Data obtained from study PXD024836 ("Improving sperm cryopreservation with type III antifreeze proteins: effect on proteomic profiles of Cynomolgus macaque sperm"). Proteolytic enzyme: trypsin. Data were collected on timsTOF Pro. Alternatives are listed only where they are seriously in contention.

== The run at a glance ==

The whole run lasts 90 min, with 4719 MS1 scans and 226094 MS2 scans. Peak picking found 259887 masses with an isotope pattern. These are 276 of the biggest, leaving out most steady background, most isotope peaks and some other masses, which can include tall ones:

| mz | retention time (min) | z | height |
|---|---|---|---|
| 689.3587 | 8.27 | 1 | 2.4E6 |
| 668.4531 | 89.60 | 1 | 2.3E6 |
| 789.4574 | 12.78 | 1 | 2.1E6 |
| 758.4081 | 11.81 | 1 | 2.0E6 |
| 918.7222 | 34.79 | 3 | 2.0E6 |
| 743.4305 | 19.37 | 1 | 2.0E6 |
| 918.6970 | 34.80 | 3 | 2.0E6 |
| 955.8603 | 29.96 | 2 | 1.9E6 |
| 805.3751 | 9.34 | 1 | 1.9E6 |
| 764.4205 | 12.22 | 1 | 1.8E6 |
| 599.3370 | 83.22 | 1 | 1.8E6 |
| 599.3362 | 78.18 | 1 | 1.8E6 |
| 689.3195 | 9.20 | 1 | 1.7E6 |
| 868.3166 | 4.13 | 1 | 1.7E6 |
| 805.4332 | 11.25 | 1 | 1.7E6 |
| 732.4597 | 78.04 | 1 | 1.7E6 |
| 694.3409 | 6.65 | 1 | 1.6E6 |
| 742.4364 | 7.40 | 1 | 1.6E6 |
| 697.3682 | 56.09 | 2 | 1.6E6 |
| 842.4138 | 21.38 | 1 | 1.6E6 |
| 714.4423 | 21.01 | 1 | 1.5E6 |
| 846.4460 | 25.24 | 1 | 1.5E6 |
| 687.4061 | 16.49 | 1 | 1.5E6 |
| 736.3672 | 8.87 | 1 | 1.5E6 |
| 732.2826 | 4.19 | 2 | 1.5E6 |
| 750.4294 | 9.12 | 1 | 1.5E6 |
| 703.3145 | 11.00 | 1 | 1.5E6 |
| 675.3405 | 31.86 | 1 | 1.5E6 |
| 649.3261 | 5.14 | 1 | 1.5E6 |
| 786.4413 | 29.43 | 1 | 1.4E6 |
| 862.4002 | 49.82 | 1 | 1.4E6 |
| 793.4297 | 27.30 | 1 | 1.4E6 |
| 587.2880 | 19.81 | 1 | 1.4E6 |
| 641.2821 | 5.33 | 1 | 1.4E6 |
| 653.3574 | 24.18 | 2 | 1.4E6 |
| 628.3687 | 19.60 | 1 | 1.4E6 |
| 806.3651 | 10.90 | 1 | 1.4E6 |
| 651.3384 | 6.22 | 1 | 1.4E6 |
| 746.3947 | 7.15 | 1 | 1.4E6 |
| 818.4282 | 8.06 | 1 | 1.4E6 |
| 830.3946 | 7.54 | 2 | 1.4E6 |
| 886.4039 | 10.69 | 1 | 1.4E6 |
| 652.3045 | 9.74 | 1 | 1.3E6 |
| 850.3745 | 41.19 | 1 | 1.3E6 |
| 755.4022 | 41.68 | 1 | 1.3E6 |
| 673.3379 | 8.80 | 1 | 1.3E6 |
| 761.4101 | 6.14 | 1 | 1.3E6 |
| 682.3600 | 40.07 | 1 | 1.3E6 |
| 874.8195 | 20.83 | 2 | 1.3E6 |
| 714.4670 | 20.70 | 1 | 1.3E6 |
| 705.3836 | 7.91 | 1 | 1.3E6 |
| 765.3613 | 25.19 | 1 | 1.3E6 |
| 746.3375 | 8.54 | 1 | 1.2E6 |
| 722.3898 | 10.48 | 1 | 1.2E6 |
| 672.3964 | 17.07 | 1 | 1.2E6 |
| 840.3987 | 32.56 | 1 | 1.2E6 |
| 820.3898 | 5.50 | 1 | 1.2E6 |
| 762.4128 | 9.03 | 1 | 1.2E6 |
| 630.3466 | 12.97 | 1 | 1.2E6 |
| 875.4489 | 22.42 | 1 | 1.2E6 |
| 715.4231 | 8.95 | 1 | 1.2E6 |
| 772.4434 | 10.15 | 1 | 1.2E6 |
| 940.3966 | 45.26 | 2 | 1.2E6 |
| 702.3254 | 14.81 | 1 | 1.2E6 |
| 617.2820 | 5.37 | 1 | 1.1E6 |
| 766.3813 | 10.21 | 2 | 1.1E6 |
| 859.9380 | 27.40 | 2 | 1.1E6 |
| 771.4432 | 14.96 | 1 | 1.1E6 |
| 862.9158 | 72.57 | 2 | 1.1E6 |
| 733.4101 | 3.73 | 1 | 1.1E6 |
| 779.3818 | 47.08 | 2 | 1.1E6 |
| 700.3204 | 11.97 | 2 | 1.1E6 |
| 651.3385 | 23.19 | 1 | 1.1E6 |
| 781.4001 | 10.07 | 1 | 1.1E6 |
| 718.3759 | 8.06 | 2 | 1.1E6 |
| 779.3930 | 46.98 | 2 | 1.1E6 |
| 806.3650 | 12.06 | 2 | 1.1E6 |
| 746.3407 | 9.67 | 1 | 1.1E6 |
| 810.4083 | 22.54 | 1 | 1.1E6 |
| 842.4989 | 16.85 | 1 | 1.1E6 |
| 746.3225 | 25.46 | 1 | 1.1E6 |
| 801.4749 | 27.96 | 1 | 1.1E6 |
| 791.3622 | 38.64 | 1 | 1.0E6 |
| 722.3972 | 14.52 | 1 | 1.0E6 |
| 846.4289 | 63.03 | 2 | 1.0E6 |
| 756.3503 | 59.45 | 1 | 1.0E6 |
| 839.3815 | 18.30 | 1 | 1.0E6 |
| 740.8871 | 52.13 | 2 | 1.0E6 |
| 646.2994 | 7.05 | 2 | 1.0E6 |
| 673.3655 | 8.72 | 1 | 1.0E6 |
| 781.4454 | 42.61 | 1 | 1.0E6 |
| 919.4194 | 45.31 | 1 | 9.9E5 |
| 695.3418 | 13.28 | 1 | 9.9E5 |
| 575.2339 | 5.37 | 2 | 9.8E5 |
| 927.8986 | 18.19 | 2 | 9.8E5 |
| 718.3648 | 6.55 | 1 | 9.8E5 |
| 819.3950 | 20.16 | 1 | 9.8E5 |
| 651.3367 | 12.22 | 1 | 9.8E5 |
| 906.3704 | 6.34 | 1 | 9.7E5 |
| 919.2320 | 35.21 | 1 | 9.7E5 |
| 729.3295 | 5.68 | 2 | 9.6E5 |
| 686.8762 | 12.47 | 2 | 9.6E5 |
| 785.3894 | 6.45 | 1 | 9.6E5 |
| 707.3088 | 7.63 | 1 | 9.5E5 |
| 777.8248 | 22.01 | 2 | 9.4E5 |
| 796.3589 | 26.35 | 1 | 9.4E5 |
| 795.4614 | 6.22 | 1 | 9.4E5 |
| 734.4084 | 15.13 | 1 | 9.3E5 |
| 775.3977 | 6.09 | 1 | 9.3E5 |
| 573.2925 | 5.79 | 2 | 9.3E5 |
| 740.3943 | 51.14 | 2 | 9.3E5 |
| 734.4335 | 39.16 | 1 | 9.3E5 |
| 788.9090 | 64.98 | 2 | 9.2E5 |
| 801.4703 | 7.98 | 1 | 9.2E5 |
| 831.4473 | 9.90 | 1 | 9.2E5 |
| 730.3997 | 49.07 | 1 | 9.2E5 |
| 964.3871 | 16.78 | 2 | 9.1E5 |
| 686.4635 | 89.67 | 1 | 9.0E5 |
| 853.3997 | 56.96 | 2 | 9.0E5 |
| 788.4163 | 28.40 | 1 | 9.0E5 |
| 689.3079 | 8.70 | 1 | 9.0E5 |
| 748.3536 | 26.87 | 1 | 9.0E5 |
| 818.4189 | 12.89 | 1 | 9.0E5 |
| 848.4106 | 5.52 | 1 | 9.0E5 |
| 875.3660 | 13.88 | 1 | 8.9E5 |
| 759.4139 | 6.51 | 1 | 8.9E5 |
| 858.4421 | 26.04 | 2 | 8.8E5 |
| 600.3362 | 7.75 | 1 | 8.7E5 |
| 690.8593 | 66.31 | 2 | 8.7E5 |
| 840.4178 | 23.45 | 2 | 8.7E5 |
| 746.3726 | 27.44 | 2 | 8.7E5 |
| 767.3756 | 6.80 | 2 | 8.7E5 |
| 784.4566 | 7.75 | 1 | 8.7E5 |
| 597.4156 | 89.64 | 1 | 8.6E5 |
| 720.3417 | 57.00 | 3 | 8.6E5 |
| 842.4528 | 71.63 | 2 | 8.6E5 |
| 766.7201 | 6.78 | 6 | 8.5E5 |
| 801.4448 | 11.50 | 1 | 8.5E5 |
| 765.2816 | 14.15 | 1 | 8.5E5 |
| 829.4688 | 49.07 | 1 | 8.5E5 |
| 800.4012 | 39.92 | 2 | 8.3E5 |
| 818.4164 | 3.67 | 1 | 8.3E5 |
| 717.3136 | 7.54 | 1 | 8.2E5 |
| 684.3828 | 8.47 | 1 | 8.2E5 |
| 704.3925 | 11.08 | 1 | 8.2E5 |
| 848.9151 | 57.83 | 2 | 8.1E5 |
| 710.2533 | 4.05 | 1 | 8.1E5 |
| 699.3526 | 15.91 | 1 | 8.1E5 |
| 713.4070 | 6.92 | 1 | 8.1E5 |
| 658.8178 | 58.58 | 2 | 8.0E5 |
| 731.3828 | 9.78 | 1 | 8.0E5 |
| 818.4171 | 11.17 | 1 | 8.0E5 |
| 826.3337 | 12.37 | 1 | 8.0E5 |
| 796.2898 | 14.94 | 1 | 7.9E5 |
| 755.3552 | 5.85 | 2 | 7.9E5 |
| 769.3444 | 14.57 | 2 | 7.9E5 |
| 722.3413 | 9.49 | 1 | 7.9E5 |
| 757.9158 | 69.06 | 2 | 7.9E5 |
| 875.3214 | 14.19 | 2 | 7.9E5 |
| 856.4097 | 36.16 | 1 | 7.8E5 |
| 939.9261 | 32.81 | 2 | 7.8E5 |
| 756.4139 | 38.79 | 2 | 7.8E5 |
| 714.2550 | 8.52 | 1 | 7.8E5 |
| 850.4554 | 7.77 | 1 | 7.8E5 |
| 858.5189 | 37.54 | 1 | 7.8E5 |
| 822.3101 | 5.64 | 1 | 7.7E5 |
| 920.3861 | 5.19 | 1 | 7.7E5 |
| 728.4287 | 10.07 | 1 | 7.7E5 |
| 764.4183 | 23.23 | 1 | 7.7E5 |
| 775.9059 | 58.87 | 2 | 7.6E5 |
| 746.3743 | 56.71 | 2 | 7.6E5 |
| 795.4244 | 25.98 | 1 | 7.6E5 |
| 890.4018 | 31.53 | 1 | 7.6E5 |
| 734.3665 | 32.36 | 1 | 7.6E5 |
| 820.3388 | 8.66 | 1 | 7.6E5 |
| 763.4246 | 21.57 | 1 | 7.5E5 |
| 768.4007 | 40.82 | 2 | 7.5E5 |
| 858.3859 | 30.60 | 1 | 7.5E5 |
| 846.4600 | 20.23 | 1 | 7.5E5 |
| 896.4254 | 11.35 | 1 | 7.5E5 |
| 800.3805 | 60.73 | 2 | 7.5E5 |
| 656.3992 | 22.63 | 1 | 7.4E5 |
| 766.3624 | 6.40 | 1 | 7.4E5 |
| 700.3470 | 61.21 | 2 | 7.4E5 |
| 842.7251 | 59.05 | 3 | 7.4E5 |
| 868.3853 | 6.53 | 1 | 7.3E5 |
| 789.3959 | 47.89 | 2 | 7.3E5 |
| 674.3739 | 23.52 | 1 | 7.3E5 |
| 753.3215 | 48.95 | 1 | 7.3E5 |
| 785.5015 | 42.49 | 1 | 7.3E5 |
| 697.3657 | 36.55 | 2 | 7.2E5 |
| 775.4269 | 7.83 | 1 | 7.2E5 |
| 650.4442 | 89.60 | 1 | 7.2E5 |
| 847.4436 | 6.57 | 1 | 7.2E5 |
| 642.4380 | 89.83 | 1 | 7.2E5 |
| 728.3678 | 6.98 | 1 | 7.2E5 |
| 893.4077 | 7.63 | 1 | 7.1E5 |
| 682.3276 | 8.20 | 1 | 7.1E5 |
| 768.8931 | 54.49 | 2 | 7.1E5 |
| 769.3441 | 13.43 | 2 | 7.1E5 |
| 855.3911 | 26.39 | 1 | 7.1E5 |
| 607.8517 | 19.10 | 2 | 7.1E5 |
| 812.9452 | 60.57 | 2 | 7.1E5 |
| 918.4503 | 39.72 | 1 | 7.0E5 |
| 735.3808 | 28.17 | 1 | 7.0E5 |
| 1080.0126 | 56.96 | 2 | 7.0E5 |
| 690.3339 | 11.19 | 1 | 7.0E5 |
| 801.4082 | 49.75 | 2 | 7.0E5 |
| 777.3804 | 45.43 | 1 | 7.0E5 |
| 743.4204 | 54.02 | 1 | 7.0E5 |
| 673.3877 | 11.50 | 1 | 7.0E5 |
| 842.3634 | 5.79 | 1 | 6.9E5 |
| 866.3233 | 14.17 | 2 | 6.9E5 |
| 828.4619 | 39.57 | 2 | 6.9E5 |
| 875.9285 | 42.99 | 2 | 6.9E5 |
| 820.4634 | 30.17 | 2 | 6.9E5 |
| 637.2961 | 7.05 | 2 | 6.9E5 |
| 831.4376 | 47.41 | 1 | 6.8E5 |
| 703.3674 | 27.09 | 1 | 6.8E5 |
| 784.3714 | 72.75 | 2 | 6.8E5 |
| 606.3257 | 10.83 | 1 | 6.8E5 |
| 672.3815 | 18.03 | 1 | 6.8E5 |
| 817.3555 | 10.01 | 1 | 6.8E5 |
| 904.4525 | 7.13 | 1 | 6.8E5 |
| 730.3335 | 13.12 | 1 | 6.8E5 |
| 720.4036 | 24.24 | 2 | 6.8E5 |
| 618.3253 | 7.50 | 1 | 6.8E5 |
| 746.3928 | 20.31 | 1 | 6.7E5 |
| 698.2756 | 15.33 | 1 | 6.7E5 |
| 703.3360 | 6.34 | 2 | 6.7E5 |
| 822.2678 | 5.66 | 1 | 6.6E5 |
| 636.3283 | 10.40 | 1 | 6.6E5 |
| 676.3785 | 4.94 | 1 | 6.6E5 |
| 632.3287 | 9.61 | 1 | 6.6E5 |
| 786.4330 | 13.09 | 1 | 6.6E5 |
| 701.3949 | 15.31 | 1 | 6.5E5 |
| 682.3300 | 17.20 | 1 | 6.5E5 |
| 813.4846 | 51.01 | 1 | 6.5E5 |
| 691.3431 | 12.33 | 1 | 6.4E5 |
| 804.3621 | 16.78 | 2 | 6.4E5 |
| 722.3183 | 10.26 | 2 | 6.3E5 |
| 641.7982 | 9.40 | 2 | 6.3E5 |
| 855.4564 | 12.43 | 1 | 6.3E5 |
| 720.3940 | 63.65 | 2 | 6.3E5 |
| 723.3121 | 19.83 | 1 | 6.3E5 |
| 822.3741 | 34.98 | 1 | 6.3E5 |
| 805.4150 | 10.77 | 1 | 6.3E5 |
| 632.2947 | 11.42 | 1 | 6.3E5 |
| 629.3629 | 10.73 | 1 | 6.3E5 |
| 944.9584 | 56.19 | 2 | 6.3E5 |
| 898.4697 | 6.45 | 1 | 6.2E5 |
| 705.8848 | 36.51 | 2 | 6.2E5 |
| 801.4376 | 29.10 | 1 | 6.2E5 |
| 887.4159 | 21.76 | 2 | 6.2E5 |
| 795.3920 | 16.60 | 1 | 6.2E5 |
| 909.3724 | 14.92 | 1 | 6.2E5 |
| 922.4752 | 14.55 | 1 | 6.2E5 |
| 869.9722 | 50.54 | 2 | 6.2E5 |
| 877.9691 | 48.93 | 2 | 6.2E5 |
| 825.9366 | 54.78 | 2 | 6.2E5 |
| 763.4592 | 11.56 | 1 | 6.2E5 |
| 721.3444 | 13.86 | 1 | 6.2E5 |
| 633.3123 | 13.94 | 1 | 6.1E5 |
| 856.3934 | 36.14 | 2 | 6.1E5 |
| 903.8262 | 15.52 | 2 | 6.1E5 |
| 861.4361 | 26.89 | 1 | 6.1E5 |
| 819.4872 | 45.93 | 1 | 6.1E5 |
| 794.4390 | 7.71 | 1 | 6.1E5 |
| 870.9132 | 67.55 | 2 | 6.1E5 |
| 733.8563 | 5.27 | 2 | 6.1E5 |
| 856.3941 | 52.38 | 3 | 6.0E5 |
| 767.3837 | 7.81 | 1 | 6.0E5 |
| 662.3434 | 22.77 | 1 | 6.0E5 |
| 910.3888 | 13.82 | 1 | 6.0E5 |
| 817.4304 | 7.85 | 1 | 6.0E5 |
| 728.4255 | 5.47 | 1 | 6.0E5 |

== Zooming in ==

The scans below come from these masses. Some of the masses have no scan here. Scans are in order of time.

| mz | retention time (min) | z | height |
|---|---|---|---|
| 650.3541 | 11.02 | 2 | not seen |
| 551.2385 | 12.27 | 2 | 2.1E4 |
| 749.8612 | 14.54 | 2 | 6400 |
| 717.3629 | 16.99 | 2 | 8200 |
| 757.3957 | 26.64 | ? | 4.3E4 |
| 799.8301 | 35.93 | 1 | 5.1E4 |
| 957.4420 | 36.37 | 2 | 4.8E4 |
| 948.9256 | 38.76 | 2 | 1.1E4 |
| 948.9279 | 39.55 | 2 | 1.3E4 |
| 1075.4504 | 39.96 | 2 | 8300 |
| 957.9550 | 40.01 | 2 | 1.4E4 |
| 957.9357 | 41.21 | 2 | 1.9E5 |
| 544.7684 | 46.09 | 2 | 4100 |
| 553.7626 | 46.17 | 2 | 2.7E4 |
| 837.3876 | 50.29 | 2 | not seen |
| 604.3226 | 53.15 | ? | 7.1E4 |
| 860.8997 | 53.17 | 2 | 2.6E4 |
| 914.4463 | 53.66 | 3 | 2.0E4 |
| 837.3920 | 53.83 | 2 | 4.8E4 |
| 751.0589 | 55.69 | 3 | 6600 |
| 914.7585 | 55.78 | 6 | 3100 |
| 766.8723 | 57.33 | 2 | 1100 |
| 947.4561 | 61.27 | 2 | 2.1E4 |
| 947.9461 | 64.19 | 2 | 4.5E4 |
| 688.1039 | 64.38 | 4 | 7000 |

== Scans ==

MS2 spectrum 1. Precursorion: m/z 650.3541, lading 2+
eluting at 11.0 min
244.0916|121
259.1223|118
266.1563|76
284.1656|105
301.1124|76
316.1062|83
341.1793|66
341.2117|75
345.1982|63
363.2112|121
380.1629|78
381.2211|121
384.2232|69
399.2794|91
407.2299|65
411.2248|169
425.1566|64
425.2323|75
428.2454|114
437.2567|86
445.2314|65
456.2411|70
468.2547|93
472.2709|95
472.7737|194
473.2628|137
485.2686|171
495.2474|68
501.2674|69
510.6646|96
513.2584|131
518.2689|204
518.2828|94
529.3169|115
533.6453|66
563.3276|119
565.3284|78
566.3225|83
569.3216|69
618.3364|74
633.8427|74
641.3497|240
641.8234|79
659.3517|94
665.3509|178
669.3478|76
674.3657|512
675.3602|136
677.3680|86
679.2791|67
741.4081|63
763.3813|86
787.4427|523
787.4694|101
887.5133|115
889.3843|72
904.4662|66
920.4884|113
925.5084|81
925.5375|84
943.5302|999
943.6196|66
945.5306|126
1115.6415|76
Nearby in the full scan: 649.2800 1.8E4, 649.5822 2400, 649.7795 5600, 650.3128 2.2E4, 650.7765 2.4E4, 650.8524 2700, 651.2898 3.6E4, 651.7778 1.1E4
Possible identities:
1. GEGIGVIGVHPHK	99%
What each peak is: 244.0916 = b3+, 266.1563 = y2-H2O+, 284.1656 = y2+, 363.2112 = y3-H2O+, 381.2211 = y3+, 472.2709 = y9++, 485.2686 = a6+, 495.2474 = b6-H2O+, 513.2584 = b6+, 518.2828 = y4+, 641.3497 = precursor-H2O++, 665.3509 = b8-H2O+, 674.3657 = y6+, 787.4694 = y7+, 943.5302 = y9+

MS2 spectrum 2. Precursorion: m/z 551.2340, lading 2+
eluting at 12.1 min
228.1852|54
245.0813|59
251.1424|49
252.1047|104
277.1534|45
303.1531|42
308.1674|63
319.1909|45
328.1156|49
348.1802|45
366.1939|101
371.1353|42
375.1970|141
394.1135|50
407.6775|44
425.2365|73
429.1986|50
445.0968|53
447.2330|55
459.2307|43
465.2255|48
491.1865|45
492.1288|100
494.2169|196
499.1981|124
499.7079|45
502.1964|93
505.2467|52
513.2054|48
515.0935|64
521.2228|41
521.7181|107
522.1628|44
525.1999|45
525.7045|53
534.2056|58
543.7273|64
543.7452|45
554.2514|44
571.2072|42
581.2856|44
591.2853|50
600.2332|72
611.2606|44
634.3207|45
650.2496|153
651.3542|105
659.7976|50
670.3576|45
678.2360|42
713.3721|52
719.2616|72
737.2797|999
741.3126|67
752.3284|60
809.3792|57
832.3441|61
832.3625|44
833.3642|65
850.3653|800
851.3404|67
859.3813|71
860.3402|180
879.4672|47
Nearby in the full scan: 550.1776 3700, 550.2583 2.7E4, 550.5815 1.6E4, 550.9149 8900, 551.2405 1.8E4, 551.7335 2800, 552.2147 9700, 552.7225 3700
Possible identities:
1. NHLSC(+57.02)DEAR	99%
What each peak is: 252.1047 = b2+, 375.1970 = y3+, 494.2169 = y8++, 650.2496 = y5+, 719.2616 = y6-H2O+, 737.2797 = y6+, 832.3625 = y7-H2O+, 850.3653 = y7+

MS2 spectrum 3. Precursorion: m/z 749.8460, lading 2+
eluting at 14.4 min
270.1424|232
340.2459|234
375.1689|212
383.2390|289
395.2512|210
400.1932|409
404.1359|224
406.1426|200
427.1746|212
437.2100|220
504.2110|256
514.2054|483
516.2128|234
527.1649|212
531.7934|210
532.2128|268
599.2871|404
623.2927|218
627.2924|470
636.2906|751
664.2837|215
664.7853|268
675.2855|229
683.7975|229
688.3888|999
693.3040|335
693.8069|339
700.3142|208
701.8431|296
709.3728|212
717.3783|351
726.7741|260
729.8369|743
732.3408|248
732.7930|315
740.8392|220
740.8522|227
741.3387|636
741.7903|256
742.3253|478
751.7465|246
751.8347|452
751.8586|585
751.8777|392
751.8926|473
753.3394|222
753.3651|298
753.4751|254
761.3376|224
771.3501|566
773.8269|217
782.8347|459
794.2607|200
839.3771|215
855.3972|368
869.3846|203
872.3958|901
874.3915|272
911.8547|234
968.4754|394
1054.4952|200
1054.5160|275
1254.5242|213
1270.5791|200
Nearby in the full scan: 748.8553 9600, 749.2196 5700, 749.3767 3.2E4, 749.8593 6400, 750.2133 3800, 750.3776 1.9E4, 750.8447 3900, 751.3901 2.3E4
Possible identities:
1. IDESS(-18.01)LTGESDHVK	65%
What each peak is: 270.1424 = SS(-18.01)L internal, 383.2390 = y3+, 427.1746 = b4-H2O+, 514.2054 = b5+, 627.2924 = b6+, 693.3040 = y13++, 693.8069 = y13++ isotope, 740.8522 = precursor-H2O++, 741.3387 = precursor-NH3++, 753.3651 = y7-H2O+, 771.3501 = y7+, 855.3972 = y8-NH3+, 872.3958 = y8+, 968.4754 = y9-NH3+, 1054.5160 = y10+, 1270.5791 = y12+

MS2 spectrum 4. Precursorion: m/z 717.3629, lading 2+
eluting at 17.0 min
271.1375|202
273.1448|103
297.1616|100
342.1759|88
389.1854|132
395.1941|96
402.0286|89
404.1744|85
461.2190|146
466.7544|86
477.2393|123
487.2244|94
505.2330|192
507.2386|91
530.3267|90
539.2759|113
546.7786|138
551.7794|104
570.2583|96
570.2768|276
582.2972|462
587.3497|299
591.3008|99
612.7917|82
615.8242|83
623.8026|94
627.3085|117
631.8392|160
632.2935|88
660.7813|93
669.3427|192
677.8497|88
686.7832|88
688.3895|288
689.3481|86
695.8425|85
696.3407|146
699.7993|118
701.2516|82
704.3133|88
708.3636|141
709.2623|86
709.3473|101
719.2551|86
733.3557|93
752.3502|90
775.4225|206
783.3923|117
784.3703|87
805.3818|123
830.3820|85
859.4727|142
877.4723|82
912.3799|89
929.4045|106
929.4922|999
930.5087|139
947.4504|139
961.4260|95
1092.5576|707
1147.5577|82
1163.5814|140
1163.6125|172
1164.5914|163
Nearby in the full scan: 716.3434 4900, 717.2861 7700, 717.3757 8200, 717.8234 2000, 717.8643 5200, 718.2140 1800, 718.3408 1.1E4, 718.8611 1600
Possible identities:
1. GNVAYAT(-18.01)STGGIVNK	85%
What each peak is: 271.1375 = b3+, 342.1759 = b4+, 477.2393 = a5+, 487.2244 = b5-H2O+, 505.2330 = b5+, 530.3267 = y5+, 546.7786 = y11++, 582.2972 = y12++, 587.3497 = y6+, 631.8392 = y13++, 688.3895 = y7+, 708.3636 = precursor-H2O++, 775.4225 = y8+, 830.3820 = b9-NH3+, 929.4922 = y10+, 961.4260 = b11+, 1092.5576 = y11+, 1163.6125 = y12+

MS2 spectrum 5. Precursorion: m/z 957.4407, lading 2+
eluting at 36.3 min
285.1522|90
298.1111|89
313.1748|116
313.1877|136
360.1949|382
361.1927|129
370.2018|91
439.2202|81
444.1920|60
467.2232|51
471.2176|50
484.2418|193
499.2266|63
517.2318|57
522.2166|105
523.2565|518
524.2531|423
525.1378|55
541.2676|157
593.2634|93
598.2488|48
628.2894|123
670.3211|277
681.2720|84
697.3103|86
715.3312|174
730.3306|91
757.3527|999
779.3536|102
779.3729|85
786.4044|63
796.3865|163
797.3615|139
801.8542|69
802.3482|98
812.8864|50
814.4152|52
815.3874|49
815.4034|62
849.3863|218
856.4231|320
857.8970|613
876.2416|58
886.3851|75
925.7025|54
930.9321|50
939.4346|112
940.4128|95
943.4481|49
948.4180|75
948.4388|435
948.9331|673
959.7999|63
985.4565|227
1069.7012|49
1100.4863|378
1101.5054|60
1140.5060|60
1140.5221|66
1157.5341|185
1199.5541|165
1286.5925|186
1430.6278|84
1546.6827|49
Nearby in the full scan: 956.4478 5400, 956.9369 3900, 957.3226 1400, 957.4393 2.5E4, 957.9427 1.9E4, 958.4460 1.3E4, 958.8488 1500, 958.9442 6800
Possible identities:
1. AQLGNGSSVDEVSFYANR	99%
What each peak is: 285.1522 = LGN internal, 313.1877 = b3+, 360.1949 = y3+, 370.2018 = b4+, 467.2232 = b5-NH3+, 484.2418 = b5+, 523.2565 = y4+, 541.2676 = b6+, 628.2894 = b7+, 670.3211 = y5+, 697.3103 = b8-H2O+, 715.3312 = b8+, 757.3527 = y6+, 796.3865 = b9-H2O+, 797.3615 = b9-NH3+, 849.3863 = y16-NH3++, 856.4231 = y7+, 857.8970 = y16++, 948.4388 = precursor-H2O++, 948.9331 = precursor-NH3++, 985.4565 = y8+, 1100.4863 = y9+, 1140.5221 = b12-NH3+, 1157.5341 = b12+, 1199.5541 = y10+, 1286.5925 = y11+, 1430.6278 = y13+

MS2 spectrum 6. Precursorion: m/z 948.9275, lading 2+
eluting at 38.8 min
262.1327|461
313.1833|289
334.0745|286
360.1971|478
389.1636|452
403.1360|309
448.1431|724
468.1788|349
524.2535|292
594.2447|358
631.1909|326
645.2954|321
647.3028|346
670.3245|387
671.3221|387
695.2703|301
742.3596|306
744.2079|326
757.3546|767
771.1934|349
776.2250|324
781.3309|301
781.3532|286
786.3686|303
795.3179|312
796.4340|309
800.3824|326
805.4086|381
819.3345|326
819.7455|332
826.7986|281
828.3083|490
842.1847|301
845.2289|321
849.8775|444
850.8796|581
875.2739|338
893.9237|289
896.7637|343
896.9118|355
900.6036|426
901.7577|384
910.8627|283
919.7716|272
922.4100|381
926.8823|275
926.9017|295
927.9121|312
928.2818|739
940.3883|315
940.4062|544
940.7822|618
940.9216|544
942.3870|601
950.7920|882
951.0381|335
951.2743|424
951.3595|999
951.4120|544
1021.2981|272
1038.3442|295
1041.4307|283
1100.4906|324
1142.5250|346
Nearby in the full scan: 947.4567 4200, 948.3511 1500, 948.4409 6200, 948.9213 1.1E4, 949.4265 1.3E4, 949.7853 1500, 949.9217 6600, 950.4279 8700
Possible identities:
1. AQLGN(-17.03)GSSVDEVSFYANR	30%
2. AQ(-17.03)LGNGSSVDEVSFYANR	5%
What each peak is (first sequence): 313.1833 = b3+, 360.1971 = y3+, 594.2447 = b7-NH3+, 670.3245 = y5+, 757.3546 = y6+, 940.4062 = precursor-NH3++, 1041.4307 = b11+, 1100.4906 = y9+

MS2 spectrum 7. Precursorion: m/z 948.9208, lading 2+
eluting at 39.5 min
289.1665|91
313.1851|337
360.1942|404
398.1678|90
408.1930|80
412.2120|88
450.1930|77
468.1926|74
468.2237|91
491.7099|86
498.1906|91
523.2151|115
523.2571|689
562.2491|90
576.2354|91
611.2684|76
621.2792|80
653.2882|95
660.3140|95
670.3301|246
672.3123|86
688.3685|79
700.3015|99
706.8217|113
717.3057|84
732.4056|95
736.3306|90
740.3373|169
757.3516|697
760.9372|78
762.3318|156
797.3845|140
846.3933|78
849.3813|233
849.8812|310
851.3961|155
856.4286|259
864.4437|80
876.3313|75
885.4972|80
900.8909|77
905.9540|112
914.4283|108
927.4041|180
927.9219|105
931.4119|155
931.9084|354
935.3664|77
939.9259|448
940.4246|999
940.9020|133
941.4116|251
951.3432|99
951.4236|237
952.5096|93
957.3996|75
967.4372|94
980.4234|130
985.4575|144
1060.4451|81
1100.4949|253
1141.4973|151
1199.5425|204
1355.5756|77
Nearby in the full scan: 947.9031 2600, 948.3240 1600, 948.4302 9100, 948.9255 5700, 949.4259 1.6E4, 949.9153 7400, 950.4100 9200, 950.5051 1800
Possible identities:
1. AQLGN(-17.03)GSSVDEVSFYANR	35%
What each peak is: 289.1665 = y2+, 313.1851 = b3+, 360.1942 = y3+, 398.1678 = SFY internal, 450.1930 = b5-NH3+, 523.2571 = y4+, 611.2684 = b7+, 653.2882 = y5-NH3+, 670.3301 = y5+, 706.8217 = y13-H2O++, 740.3373 = y6-NH3+, 757.3516 = y6+, 797.3845 = b9+, 849.3813 = y16++, 849.8812 = y16++ isotope, 856.4286 = y7+, 939.9259 = precursor-H2O++, 940.4246 = precursor-NH3++, 967.4372 = y8-H2O+, 985.4575 = y8+, 1100.4949 = y9+, 1199.5425 = y10+

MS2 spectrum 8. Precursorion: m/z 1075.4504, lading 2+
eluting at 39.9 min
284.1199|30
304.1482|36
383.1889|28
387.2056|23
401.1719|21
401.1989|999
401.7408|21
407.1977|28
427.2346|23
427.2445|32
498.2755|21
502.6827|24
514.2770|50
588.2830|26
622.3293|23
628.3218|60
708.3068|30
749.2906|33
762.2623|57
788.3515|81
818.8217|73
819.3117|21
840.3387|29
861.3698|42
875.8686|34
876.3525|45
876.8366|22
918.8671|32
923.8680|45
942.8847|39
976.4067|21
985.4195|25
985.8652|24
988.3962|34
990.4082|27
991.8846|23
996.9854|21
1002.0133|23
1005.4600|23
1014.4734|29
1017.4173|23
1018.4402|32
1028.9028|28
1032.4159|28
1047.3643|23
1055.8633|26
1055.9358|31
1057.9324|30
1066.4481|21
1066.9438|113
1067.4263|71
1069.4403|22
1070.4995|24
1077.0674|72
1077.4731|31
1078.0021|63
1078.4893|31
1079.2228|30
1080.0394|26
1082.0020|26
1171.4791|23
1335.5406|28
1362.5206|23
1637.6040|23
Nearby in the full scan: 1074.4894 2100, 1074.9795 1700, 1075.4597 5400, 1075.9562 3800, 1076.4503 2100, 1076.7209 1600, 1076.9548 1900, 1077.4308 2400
Possible identities:
1. AELIC(+57.02)C(+57.02)NHSNYC(+57.02)NLPEGV	90%
What each peak is: 284.1199 = PEG internal, 304.1482 = y3+, 383.1889 = y4-H2O+, 401.1989 = y4+, 427.2445 = b4+, 514.2770 = y5+, 628.3218 = y6+, 788.3515 = y7+, 818.8217 = b13++, 918.8671 = y15++, 923.8680 = b15++, 988.3962 = b16++, 1066.4481 = precursor-H2O++, 1066.9438 = precursor-NH3++, 1067.4263 = b9-H2O+, 1362.5206 = b11+

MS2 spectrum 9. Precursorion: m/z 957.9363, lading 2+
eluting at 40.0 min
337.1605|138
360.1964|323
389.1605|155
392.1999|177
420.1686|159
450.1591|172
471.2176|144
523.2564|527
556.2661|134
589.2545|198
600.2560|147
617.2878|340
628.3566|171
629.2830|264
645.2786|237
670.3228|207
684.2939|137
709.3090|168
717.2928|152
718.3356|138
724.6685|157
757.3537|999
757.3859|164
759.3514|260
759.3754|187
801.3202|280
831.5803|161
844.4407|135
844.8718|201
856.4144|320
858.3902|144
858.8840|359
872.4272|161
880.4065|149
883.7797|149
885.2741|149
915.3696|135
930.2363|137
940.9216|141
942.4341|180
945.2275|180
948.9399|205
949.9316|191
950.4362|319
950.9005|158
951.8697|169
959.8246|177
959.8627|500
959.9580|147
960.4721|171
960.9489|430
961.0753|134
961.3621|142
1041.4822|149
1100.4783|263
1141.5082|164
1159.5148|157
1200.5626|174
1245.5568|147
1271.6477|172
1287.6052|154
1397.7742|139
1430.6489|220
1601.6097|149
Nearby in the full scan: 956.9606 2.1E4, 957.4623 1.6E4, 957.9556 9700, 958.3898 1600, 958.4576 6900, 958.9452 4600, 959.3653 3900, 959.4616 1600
Against scan 5, this peptide measures about 0.99 Da heavier. Shared peaks include scan 5's y3+, y4+, y5+, y6+, y7+, y9+ and y13+. Shifted by that mass, divided by the ion's charge: scan 5's b7+ to 629.2830, y16++ to 858.3902.
Possible identities:
1. AQLGN(+0.98)GSSVDEVSFYANR	85%
What each peak is: 360.1964 = y3+, 389.1605 = SSVD internal, 523.2564 = y4+, 629.2830 = b7+, 670.3228 = y5+, 757.3537 = y6+, 856.4144 = y7+, 858.3902 = y16++, 948.9399 = precursor-H2O++, 1100.4783 = y9+, 1141.5082 = b12-NH3+, 1245.5568 = b13+, 1430.6489 = y13+

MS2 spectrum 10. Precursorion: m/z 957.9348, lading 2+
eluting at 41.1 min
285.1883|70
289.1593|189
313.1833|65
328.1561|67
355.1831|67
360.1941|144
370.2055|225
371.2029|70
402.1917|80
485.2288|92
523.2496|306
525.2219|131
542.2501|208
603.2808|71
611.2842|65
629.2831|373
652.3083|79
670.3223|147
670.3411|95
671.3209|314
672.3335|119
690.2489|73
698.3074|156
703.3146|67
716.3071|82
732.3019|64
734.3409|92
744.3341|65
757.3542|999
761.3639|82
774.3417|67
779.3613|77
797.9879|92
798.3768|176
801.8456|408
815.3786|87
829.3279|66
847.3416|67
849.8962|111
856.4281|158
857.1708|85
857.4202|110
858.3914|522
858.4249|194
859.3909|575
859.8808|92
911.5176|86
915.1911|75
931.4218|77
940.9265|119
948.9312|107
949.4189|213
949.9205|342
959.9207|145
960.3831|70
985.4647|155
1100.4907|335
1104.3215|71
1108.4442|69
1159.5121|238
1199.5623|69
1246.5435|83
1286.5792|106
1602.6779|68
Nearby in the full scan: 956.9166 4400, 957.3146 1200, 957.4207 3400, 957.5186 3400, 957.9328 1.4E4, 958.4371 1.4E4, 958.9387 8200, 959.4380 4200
The same precursor as scan 9. Recurring here: scan 9's b7+, y3+, y4+, y5+, y6+, y7+, y9+ and y16++.
Possible identities:
1. AQLGN(+0.98)GSSVDEVSFYANR	95%
What each peak is: 285.1883 = a3+, 289.1593 = y2+, 313.1833 = b3+, 360.1941 = y3+, 370.2055 = b4+, 485.2288 = b5+, 523.2496 = y4+, 525.2219 = b6-NH3+, 542.2501 = b6+, 629.2831 = b7+, 670.3223 = y5+, 698.3074 = b8-H2O+, 716.3071 = b8+, 757.3542 = y6+, 801.8456 = y15++, 815.3786 = b9+, 856.4281 = y7+, 858.3914 = y16++, 948.9312 = precursor-H2O++, 949.4189 = precursor-NH3++, 949.9205 = precursor-NH3++ isotope, 985.4647 = y8+, 1100.4907 = y9+, 1199.5623 = y10+, 1286.5792 = y11+, 1602.6779 = y15+

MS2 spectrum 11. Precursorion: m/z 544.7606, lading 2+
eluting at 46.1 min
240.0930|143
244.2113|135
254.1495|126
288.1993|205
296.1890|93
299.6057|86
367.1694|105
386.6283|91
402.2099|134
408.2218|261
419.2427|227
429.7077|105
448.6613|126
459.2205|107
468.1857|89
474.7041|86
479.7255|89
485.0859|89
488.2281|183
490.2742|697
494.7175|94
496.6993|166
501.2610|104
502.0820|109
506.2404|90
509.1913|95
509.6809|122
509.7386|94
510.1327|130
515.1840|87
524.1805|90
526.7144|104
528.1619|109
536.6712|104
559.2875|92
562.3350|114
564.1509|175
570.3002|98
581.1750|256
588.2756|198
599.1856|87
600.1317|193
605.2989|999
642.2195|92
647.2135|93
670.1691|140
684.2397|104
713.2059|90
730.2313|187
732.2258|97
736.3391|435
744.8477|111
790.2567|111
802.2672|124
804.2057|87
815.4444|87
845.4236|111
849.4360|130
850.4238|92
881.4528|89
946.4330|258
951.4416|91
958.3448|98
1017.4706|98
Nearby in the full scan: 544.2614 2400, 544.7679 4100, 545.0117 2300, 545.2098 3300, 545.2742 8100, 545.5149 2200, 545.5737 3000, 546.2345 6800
Possible identities:
1. AAD(-18.01)IMDAMLR	90%
What each peak is: 240.0930 = b3+, 288.1993 = y2+, 402.2099 = y3-NH3+, 419.2427 = y3+, 490.2742 = y4+, 588.2756 = y5-NH3+, 605.2989 = y5+, 736.3391 = y6+, 946.4330 = y8+, 1017.4706 = y9+

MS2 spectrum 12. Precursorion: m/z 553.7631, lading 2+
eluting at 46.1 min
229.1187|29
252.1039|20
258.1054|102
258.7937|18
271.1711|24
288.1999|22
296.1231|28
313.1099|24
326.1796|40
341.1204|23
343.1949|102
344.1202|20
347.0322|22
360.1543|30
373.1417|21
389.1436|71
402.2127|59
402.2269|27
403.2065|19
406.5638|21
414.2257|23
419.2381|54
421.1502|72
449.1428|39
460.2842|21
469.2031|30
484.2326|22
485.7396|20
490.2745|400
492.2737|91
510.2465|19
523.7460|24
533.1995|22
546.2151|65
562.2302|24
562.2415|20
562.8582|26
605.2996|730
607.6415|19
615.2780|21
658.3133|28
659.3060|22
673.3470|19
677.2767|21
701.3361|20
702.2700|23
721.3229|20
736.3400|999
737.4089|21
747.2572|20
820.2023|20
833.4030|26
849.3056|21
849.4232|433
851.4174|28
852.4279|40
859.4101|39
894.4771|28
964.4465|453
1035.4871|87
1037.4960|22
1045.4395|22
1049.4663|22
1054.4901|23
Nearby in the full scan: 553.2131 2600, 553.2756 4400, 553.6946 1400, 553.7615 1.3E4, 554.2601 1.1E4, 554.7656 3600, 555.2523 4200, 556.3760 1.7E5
Compared with scan 11, the neutral mass is about 18.01 Da heavier. The peaks in common include scan 11's y2+, y3+, y4+, y5+ and y6+. Shifted by that mass: scan 11's b3+ to 258.1054, y8+ to 964.4465, y9+ to 1035.4871.
Possible identities:
1. AADIMDAMLR	99%
What each peak is: 258.1054 = b3+, 271.1711 = y2-NH3+, 288.1999 = y2+, 360.1543 = DIM internal, 402.2127 = y3-NH3+, 419.2381 = y3+, 490.2745 = y4+, 605.2996 = y5+, 736.3400 = y6+, 849.4232 = y7+, 964.4465 = y8+, 1035.4871 = y9+

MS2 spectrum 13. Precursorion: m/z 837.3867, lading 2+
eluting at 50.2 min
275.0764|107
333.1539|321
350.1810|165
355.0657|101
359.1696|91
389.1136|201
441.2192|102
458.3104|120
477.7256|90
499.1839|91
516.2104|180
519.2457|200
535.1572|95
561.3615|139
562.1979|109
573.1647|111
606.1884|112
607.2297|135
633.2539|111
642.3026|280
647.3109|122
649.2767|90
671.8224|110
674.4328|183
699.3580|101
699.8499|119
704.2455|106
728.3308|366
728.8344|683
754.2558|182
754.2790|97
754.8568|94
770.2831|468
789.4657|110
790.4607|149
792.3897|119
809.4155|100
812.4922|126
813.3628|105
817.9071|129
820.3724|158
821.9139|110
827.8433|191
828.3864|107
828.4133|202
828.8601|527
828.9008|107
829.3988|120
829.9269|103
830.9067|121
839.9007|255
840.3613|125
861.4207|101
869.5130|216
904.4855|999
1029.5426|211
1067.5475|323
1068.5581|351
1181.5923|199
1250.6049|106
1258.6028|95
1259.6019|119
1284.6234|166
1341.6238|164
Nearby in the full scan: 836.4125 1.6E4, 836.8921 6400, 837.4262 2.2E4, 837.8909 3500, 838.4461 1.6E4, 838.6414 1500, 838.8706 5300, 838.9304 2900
Possible identities:
1. FANC(+57.02)NYN(+0.98)DISTLLK	98%
What each peak is: 333.1539 = b3+, 561.3615 = y5+, 607.2297 = b5+, 674.4328 = y6+, 728.3308 = y12++, 754.8568 = y13-H2O++, 770.2831 = b6+, 789.4657 = y7+, 828.3864 = precursor-H2O++, 828.8601 = precursor-NH3++, 904.4855 = y8+, 1067.5475 = y9+, 1068.5581 = y9+ isotope, 1181.5923 = y10+, 1341.6238 = y11+

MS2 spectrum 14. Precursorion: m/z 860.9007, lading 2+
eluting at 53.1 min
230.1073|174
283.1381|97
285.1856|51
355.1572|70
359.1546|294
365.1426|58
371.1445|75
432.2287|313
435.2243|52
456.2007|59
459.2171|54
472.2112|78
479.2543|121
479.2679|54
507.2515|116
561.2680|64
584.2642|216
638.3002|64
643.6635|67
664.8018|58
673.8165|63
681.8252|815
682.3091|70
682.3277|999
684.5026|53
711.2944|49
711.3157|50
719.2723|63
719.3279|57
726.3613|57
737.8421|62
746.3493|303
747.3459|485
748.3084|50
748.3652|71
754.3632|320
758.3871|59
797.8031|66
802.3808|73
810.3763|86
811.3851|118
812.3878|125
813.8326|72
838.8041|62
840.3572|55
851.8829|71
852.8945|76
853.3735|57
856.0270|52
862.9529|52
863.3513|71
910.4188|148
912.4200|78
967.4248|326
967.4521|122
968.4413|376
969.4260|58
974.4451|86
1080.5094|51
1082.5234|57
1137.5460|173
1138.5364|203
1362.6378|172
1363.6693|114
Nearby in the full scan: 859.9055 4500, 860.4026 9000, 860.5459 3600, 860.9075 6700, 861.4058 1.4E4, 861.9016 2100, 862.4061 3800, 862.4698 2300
Possible identities:
1. TQEPQGLGYWEAWR	99%
What each peak is: 230.1073 = b2+, 283.1381 = PQG internal, 355.1572 = QEP internal, 359.1546 = b3+, 432.2287 = y3+, 456.2007 = b4+, 561.2680 = y4+, 584.2642 = b5+, 681.8252 = y11++, 682.3277 = y11++ isotope, 737.8421 = y12-NH3++, 746.3493 = y12++, 747.3459 = y5+, 754.3632 = b7+, 810.3763 = y13++, 811.3851 = b8+, 851.8829 = precursor-H2O++, 910.4188 = y6+, 967.4521 = y7+, 974.4451 = b9+, 1080.5094 = y8+, 1137.5460 = y9+, 1362.6378 = y11+

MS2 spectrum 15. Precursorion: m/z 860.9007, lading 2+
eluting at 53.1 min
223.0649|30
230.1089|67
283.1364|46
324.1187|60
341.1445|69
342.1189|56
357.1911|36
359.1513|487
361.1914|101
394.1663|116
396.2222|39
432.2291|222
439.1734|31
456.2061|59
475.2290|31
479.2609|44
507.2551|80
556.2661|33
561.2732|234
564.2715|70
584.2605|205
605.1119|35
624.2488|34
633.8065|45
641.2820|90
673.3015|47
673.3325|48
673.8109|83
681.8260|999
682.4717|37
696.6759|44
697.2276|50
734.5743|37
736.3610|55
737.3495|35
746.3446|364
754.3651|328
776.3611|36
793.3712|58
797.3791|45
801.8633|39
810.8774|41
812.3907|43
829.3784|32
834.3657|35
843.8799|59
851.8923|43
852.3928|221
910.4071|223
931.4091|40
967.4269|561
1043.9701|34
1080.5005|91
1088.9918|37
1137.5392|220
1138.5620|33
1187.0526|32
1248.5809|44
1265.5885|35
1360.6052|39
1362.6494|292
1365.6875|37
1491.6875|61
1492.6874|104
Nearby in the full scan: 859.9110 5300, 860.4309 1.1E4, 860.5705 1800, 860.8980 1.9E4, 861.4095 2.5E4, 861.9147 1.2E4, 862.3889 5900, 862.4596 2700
Same precursor as scan 14 and at about the same time. Recurring here: scan 14's y3+, y4+, y6+, y8+, y9+, y11+, y11++ and y12++.
Possible identities:
1. TQEPQGLGYWEAWR	99%
What each peak is: 230.1089 = b2+, 283.1364 = PQG internal, 341.1445 = b3-H2O+, 342.1189 = b3-NH3+, 359.1513 = b3+, 361.1914 = y2+, 396.2222 = PQGL internal, 432.2291 = y3+, 439.1734 = b4-NH3+, 456.2061 = b4+, 556.2661 = a5+, 561.2732 = y4+, 584.2605 = b5+, 624.2488 = b6-NH3+, 641.2820 = b6+, 673.3015 = y11-NH3++, 681.8260 = y11++, 736.3610 = b7-H2O+, 737.3495 = b7-NH3+, 746.3446 = y12++, 754.3651 = b7+, 793.3712 = b8-H2O+, 801.8633 = y13-NH3++, 851.8923 = precursor-H2O++, 852.3928 = precursor-NH3++, 910.4071 = y6+, 967.4269 = y7+, 1080.5005 = y8+, 1137.5392 = y9+, 1248.5809 = y10-NH3+, 1265.5885 = y10+, 1360.6052 = b12+, 1362.6494 = y11+, 1491.6875 = y12+, 1492.6874 = y12+ isotope

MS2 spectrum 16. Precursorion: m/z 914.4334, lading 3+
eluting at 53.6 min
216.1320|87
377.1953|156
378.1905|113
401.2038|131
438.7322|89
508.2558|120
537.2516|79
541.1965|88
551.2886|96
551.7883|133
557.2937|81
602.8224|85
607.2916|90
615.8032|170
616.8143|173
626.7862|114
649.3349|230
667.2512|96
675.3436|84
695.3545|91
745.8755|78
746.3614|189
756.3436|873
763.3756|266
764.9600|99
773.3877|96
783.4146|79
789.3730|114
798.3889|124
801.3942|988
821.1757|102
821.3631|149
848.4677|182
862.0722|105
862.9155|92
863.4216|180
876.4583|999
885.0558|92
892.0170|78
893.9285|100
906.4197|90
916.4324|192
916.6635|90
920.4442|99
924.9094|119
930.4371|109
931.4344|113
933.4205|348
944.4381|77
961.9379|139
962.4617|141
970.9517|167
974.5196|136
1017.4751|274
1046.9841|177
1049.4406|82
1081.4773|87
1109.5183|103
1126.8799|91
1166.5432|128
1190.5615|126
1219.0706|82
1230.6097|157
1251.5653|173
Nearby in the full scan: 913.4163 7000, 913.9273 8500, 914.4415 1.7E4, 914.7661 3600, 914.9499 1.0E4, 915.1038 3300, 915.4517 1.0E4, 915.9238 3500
Possible identities:
1. NHNGLLNLPQEPYSFSEPAQQAMR	90%
What each peak is: 377.1953 = y3+, 401.2038 = y7++, 438.7322 = b8++, 551.2886 = b10++, 607.2916 = b11-NH3++, 615.8032 = b11++, 649.3349 = b6+, 745.8755 = b13++, 756.3436 = y13++, 763.3756 = b7+, 789.3730 = b14++, 801.3942 = y7+, 848.4677 = a8+, 862.9155 = b15++, 863.4216 = b15++ isotope, 876.4583 = b8+, 906.4197 = b16++, 924.9094 = y16-NH3++, 930.4371 = y8+, 931.4344 = y8+ isotope, 933.4205 = y16++, 961.9379 = b17-H2O++, 970.9517 = b17++, 1017.4751 = y9+, 1046.9841 = y18++, 1230.6097 = b11+, 1251.5653 = y11+

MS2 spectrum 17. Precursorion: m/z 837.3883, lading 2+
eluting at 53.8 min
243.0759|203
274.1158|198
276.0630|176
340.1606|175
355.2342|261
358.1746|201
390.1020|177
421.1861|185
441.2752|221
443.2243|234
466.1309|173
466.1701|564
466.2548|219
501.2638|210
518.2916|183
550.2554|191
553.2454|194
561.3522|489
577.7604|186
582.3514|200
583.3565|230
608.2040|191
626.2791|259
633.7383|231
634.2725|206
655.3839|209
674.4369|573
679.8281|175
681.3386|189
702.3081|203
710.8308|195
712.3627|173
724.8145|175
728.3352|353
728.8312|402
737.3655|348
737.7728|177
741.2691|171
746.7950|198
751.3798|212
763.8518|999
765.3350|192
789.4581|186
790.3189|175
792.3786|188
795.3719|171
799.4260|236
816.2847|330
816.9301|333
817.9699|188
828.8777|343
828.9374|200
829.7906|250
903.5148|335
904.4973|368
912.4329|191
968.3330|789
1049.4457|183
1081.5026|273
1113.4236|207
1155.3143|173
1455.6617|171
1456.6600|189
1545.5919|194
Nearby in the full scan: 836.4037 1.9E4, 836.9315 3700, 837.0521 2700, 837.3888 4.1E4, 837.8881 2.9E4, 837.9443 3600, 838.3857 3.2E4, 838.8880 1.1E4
Possible identities:
1. FANC(+57.02)N(+0.98)YNDISTLLK	50%
2. FAN(+0.98)C(+57.02)NYNDISTLLK	30%
3. FANC(+57.02)NYN(+0.98)DISTLLK	15%
What each peak is (first sequence): 390.1020 = NC(+57.02)N(+0.98) internal, 561.3522 = y5+, 608.2040 = b5+, 674.4369 = y6+, 728.3352 = y12++, 728.8312 = y12++ isotope, 763.8518 = y13++, 789.4581 = y7+, 828.8777 = precursor-NH3++, 903.5148 = y8+, 1113.4236 = b9+, 1455.6617 = y12+, 1456.6600 = y12+ isotope

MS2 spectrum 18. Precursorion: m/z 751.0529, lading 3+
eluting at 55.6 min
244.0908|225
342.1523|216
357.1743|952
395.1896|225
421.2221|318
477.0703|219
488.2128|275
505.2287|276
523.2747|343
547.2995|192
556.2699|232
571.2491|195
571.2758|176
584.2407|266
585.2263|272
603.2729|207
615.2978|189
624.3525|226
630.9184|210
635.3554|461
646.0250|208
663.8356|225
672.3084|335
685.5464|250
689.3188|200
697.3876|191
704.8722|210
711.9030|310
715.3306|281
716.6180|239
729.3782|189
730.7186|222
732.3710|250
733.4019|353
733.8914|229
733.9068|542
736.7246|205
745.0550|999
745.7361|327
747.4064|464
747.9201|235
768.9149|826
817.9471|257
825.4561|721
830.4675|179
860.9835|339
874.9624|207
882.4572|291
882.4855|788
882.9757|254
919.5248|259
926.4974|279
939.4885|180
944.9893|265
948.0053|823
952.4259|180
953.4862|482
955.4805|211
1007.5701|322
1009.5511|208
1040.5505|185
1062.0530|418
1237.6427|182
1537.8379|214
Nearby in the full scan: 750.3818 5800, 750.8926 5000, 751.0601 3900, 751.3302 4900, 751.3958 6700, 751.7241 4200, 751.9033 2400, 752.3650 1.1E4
Possible identities:
1. QDLMNIAGTTLSSK(+43.01)LLTHHK	35%
What each peak is: 244.0908 = b2+, 357.1743 = b3+, 421.2221 = y3+, 488.2128 = b4+, 547.2995 = y9++, 584.2407 = b5-H2O+, 585.2263 = b5-NH3+, 635.3554 = y5+, 715.3306 = b6+, 733.4019 = y13++, 733.9068 = y13++ isotope, 745.0550 = precursor-H2O+++, 768.9149 = y14++, 825.4561 = y15++, 882.4855 = y16++, 919.5248 = y7+, 939.4885 = y17-NH3++, 948.0053 = y17++, 1062.0530 = y19++

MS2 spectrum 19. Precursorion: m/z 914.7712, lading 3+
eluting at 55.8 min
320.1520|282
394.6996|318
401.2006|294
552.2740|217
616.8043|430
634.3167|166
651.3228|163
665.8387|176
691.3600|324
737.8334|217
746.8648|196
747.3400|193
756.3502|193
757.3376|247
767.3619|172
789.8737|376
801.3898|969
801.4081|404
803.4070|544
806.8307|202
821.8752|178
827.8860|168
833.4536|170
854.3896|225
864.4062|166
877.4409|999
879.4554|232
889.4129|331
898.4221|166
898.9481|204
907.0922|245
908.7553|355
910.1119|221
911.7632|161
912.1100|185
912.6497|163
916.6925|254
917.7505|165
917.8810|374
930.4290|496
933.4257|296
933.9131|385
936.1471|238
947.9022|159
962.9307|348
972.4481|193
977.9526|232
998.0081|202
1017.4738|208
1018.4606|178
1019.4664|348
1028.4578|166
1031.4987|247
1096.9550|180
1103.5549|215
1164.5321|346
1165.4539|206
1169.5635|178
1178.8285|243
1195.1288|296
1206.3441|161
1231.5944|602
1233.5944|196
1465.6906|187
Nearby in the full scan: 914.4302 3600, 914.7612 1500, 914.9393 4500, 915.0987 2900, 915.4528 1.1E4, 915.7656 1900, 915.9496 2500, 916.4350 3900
Possible identities:
1. NHN(+0.98)GLLNLPQEPYSFSEPAQQAMR	45%
2. N(+0.98)HNGLLNLPQEPYSFSEPAQQAMR	20%
3. NHNGLLN(+0.98)LPQEPYSFSEPAQQAMR	5%
What each peak is (first sequence): 401.2006 = y7++, 737.8334 = b13-NH3++, 747.3400 = b7-NH3+, 756.3502 = y13++, 789.8737 = b14++, 801.4081 = y7+, 854.3896 = b15-H2O++, 877.4409 = b8+, 898.4221 = b16-NH3++, 908.7553 = precursor-H2O+++, 930.4290 = y8+, 933.4257 = y16++, 962.9307 = b17-NH3++, 1017.4738 = y9+, 1103.5549 = y19++, 1164.5321 = y10+, 1231.5944 = b11+

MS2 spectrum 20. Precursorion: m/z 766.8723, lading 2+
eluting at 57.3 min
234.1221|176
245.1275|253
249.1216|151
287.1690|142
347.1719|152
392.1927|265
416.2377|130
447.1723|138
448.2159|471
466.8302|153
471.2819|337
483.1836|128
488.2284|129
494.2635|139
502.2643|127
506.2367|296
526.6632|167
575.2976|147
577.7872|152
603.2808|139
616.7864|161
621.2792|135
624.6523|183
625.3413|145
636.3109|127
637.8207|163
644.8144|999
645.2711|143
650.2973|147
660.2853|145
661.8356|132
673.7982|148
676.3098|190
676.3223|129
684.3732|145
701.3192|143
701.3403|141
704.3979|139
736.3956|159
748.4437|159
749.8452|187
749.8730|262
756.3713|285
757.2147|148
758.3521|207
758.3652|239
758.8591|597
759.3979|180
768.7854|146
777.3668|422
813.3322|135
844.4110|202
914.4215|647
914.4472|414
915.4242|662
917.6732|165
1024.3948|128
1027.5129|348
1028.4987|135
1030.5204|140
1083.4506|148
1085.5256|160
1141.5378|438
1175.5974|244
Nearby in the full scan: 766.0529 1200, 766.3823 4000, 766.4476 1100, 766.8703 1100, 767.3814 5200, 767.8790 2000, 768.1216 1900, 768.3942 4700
Possible identities:
1. MLFNIHSLEWDK	99%
What each peak is: 245.1275 = b2+, 392.1927 = b3+, 448.2159 = y3+, 488.2284 = b4-H2O+, 506.2367 = b4+, 636.3109 = b10++, 644.8144 = y10++, 701.3403 = y11++, 756.3713 = b6+, 758.3652 = precursor-NH3++, 777.3668 = y6+, 914.4472 = y7+, 1027.5129 = y8+, 1085.5256 = b9+, 1141.5378 = y9+

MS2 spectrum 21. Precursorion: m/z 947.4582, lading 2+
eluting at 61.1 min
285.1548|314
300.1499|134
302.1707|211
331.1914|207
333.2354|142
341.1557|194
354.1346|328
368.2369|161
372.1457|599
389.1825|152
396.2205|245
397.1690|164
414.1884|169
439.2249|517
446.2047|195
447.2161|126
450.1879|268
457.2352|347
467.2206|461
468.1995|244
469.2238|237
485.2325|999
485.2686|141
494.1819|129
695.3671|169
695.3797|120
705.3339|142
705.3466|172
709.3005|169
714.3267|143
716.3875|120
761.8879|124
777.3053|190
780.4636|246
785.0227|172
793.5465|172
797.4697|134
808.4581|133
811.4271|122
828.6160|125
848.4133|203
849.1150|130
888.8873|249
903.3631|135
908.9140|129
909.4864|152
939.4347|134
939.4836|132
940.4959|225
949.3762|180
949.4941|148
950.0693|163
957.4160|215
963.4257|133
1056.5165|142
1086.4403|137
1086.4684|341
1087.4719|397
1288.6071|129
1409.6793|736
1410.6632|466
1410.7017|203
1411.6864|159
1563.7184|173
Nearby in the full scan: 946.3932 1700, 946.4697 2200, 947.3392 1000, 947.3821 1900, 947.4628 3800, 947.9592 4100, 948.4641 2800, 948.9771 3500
Possible identities:
1. EANGLPLIESNYFDPSK	90%
What each peak is: 285.1548 = NGL internal, 331.1914 = y3+, 354.1346 = b4-H2O+, 372.1457 = b4+, 457.2352 = a5+, 467.2206 = b5-H2O+, 468.1995 = b5-NH3+, 485.2325 = b5+, 494.1819 = ESNY internal, 695.3671 = b7+, 705.3466 = y12++, 761.8879 = y13++, 808.4581 = b8+, 957.4160 = y8+, 1086.4684 = y9+, 1087.4719 = y9+ isotope, 1409.6793 = y12+, 1563.7184 = b14+

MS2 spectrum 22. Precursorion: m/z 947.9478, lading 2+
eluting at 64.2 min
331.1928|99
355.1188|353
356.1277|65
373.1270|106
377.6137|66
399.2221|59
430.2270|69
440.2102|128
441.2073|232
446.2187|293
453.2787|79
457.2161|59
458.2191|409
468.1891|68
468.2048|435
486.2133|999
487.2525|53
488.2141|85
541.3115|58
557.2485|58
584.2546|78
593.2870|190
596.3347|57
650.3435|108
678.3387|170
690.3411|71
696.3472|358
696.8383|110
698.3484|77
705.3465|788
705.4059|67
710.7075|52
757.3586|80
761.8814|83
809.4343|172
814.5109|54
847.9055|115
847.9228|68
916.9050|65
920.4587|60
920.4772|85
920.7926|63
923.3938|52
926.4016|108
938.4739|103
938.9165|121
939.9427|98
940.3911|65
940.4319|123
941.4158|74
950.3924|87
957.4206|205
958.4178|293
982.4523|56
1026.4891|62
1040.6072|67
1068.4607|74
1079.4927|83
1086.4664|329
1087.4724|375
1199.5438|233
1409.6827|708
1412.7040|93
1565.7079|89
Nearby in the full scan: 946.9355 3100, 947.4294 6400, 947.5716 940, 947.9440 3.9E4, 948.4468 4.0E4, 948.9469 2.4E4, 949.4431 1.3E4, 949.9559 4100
Against scan 21, this peptide measures about 0.98 Da heavier. Recurring here: that scan's y3+, y8+, y9+, y12+, y12++ and y13++. Moved by the same mass: that scan's b4+ to 373.1270, b5+ to 486.2133, b7+ to 696.3472, b8+ to 809.4343.
Possible identities:
1. EAN(+0.98)GLPLIESNYFDPSK	95%
What each peak is: 331.1928 = y3+, 355.1188 = b4-H2O+, 373.1270 = b4+, 446.2187 = y4+, 458.2191 = a5+, 468.2048 = b5-H2O+, 486.2133 = b5+, 593.2870 = y5+, 678.3387 = b7-H2O+, 696.3472 = b7+, 696.8383 = y12-NH3++, 705.3465 = y12++, 761.8814 = y13++, 809.4343 = b8+, 847.9055 = y15++, 920.4772 = b9-H2O+, 938.4739 = b9+, 940.3911 = y8-NH3+, 957.4206 = y8+, 1068.4607 = y9-H2O+, 1086.4664 = y9+, 1087.4724 = y9+ isotope, 1199.5438 = y10+, 1409.6827 = y12+

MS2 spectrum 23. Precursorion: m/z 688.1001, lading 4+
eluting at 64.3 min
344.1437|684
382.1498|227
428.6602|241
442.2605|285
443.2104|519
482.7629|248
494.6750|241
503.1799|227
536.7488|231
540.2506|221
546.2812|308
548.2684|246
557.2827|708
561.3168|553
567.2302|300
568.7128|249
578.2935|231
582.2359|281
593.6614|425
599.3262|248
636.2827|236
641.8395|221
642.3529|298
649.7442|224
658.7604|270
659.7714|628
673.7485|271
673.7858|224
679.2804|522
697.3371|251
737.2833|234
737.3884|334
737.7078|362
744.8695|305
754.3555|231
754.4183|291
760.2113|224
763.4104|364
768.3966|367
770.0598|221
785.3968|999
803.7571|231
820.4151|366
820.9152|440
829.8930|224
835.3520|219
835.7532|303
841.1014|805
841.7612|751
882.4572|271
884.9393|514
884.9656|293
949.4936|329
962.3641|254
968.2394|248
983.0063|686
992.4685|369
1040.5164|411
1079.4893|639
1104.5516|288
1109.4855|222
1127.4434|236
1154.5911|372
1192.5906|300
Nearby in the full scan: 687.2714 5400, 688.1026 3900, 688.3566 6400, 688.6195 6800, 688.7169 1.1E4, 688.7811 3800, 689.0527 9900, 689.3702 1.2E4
Possible identities:
1. DIDVVKDPVEDELHKEVEVIEATK	99%
What each peak is: 344.1437 = b3+, 442.2605 = DVVK internal, 443.2104 = b4+, 561.3168 = y5+, 578.2935 = b15+++, 641.8395 = y11++, 697.3371 = b18+++, 785.3968 = b7+, 820.4151 = y14++, 820.9152 = y14++ isotope, 841.1014 = y22+++, 882.4572 = b8+, 884.9393 = y15++, 983.0063 = y17++, 1040.5164 = y18++, 1104.5516 = y19++

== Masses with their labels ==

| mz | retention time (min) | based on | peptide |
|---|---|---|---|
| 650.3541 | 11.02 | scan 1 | GEGIGVIGVHPHK |
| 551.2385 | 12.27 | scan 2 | NHLSC(+57.02)DEAR |
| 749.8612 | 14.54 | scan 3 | IDESS(-18.01)LTGESDHVK (uncertain) |
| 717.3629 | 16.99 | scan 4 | GNVAYAT(-18.01)STGGIVNK |
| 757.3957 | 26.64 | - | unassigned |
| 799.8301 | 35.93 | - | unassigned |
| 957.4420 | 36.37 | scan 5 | AQLGNGSSVDEVSFYANR |
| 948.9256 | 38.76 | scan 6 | AQLGN(-17.03)GSSVDEVSFYANR (only a guess) |
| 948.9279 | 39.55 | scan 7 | AQLGN(-17.03)GSSVDEVSFYANR (only a guess) |
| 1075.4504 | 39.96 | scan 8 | AELIC(+57.02)C(+57.02)NHSNYC(+57.02)NLPEGV |
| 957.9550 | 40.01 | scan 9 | AQLGN(+0.98)GSSVDEVSFYANR |
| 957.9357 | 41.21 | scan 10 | AQLGN(+0.98)GSSVDEVSFYANR |
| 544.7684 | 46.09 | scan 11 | AAD(-18.01)IMDAMLR |
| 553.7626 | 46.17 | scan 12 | AADIMDAMLR |
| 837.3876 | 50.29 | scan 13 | FANC(+57.02)NYN(+0.98)DISTLLK |
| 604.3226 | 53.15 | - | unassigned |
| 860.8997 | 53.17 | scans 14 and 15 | TQEPQGLGYWEAWR |
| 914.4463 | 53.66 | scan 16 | NHNGLLNLPQEPYSFSEPAQQAMR |
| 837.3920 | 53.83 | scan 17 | FANC(+57.02)N(+0.98)YNDISTLLK (site uncertain) |
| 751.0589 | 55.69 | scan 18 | QDLMNIAGTTLSSK(+43.01)LLTHHK (only a guess) |
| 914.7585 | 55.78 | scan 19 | NHN(+0.98)GLLNLPQEPYSFSEPAQQAMR (only a guess) |
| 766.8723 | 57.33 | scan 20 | MLFNIHSLEWDK |
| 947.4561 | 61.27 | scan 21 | EANGLPLIESNYFDPSK |
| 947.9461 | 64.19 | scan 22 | EAN(+0.98)GLPLIESNYFDPSK |
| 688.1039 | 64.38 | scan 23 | DIDVVKDPVEDELHKEVEVIEATK |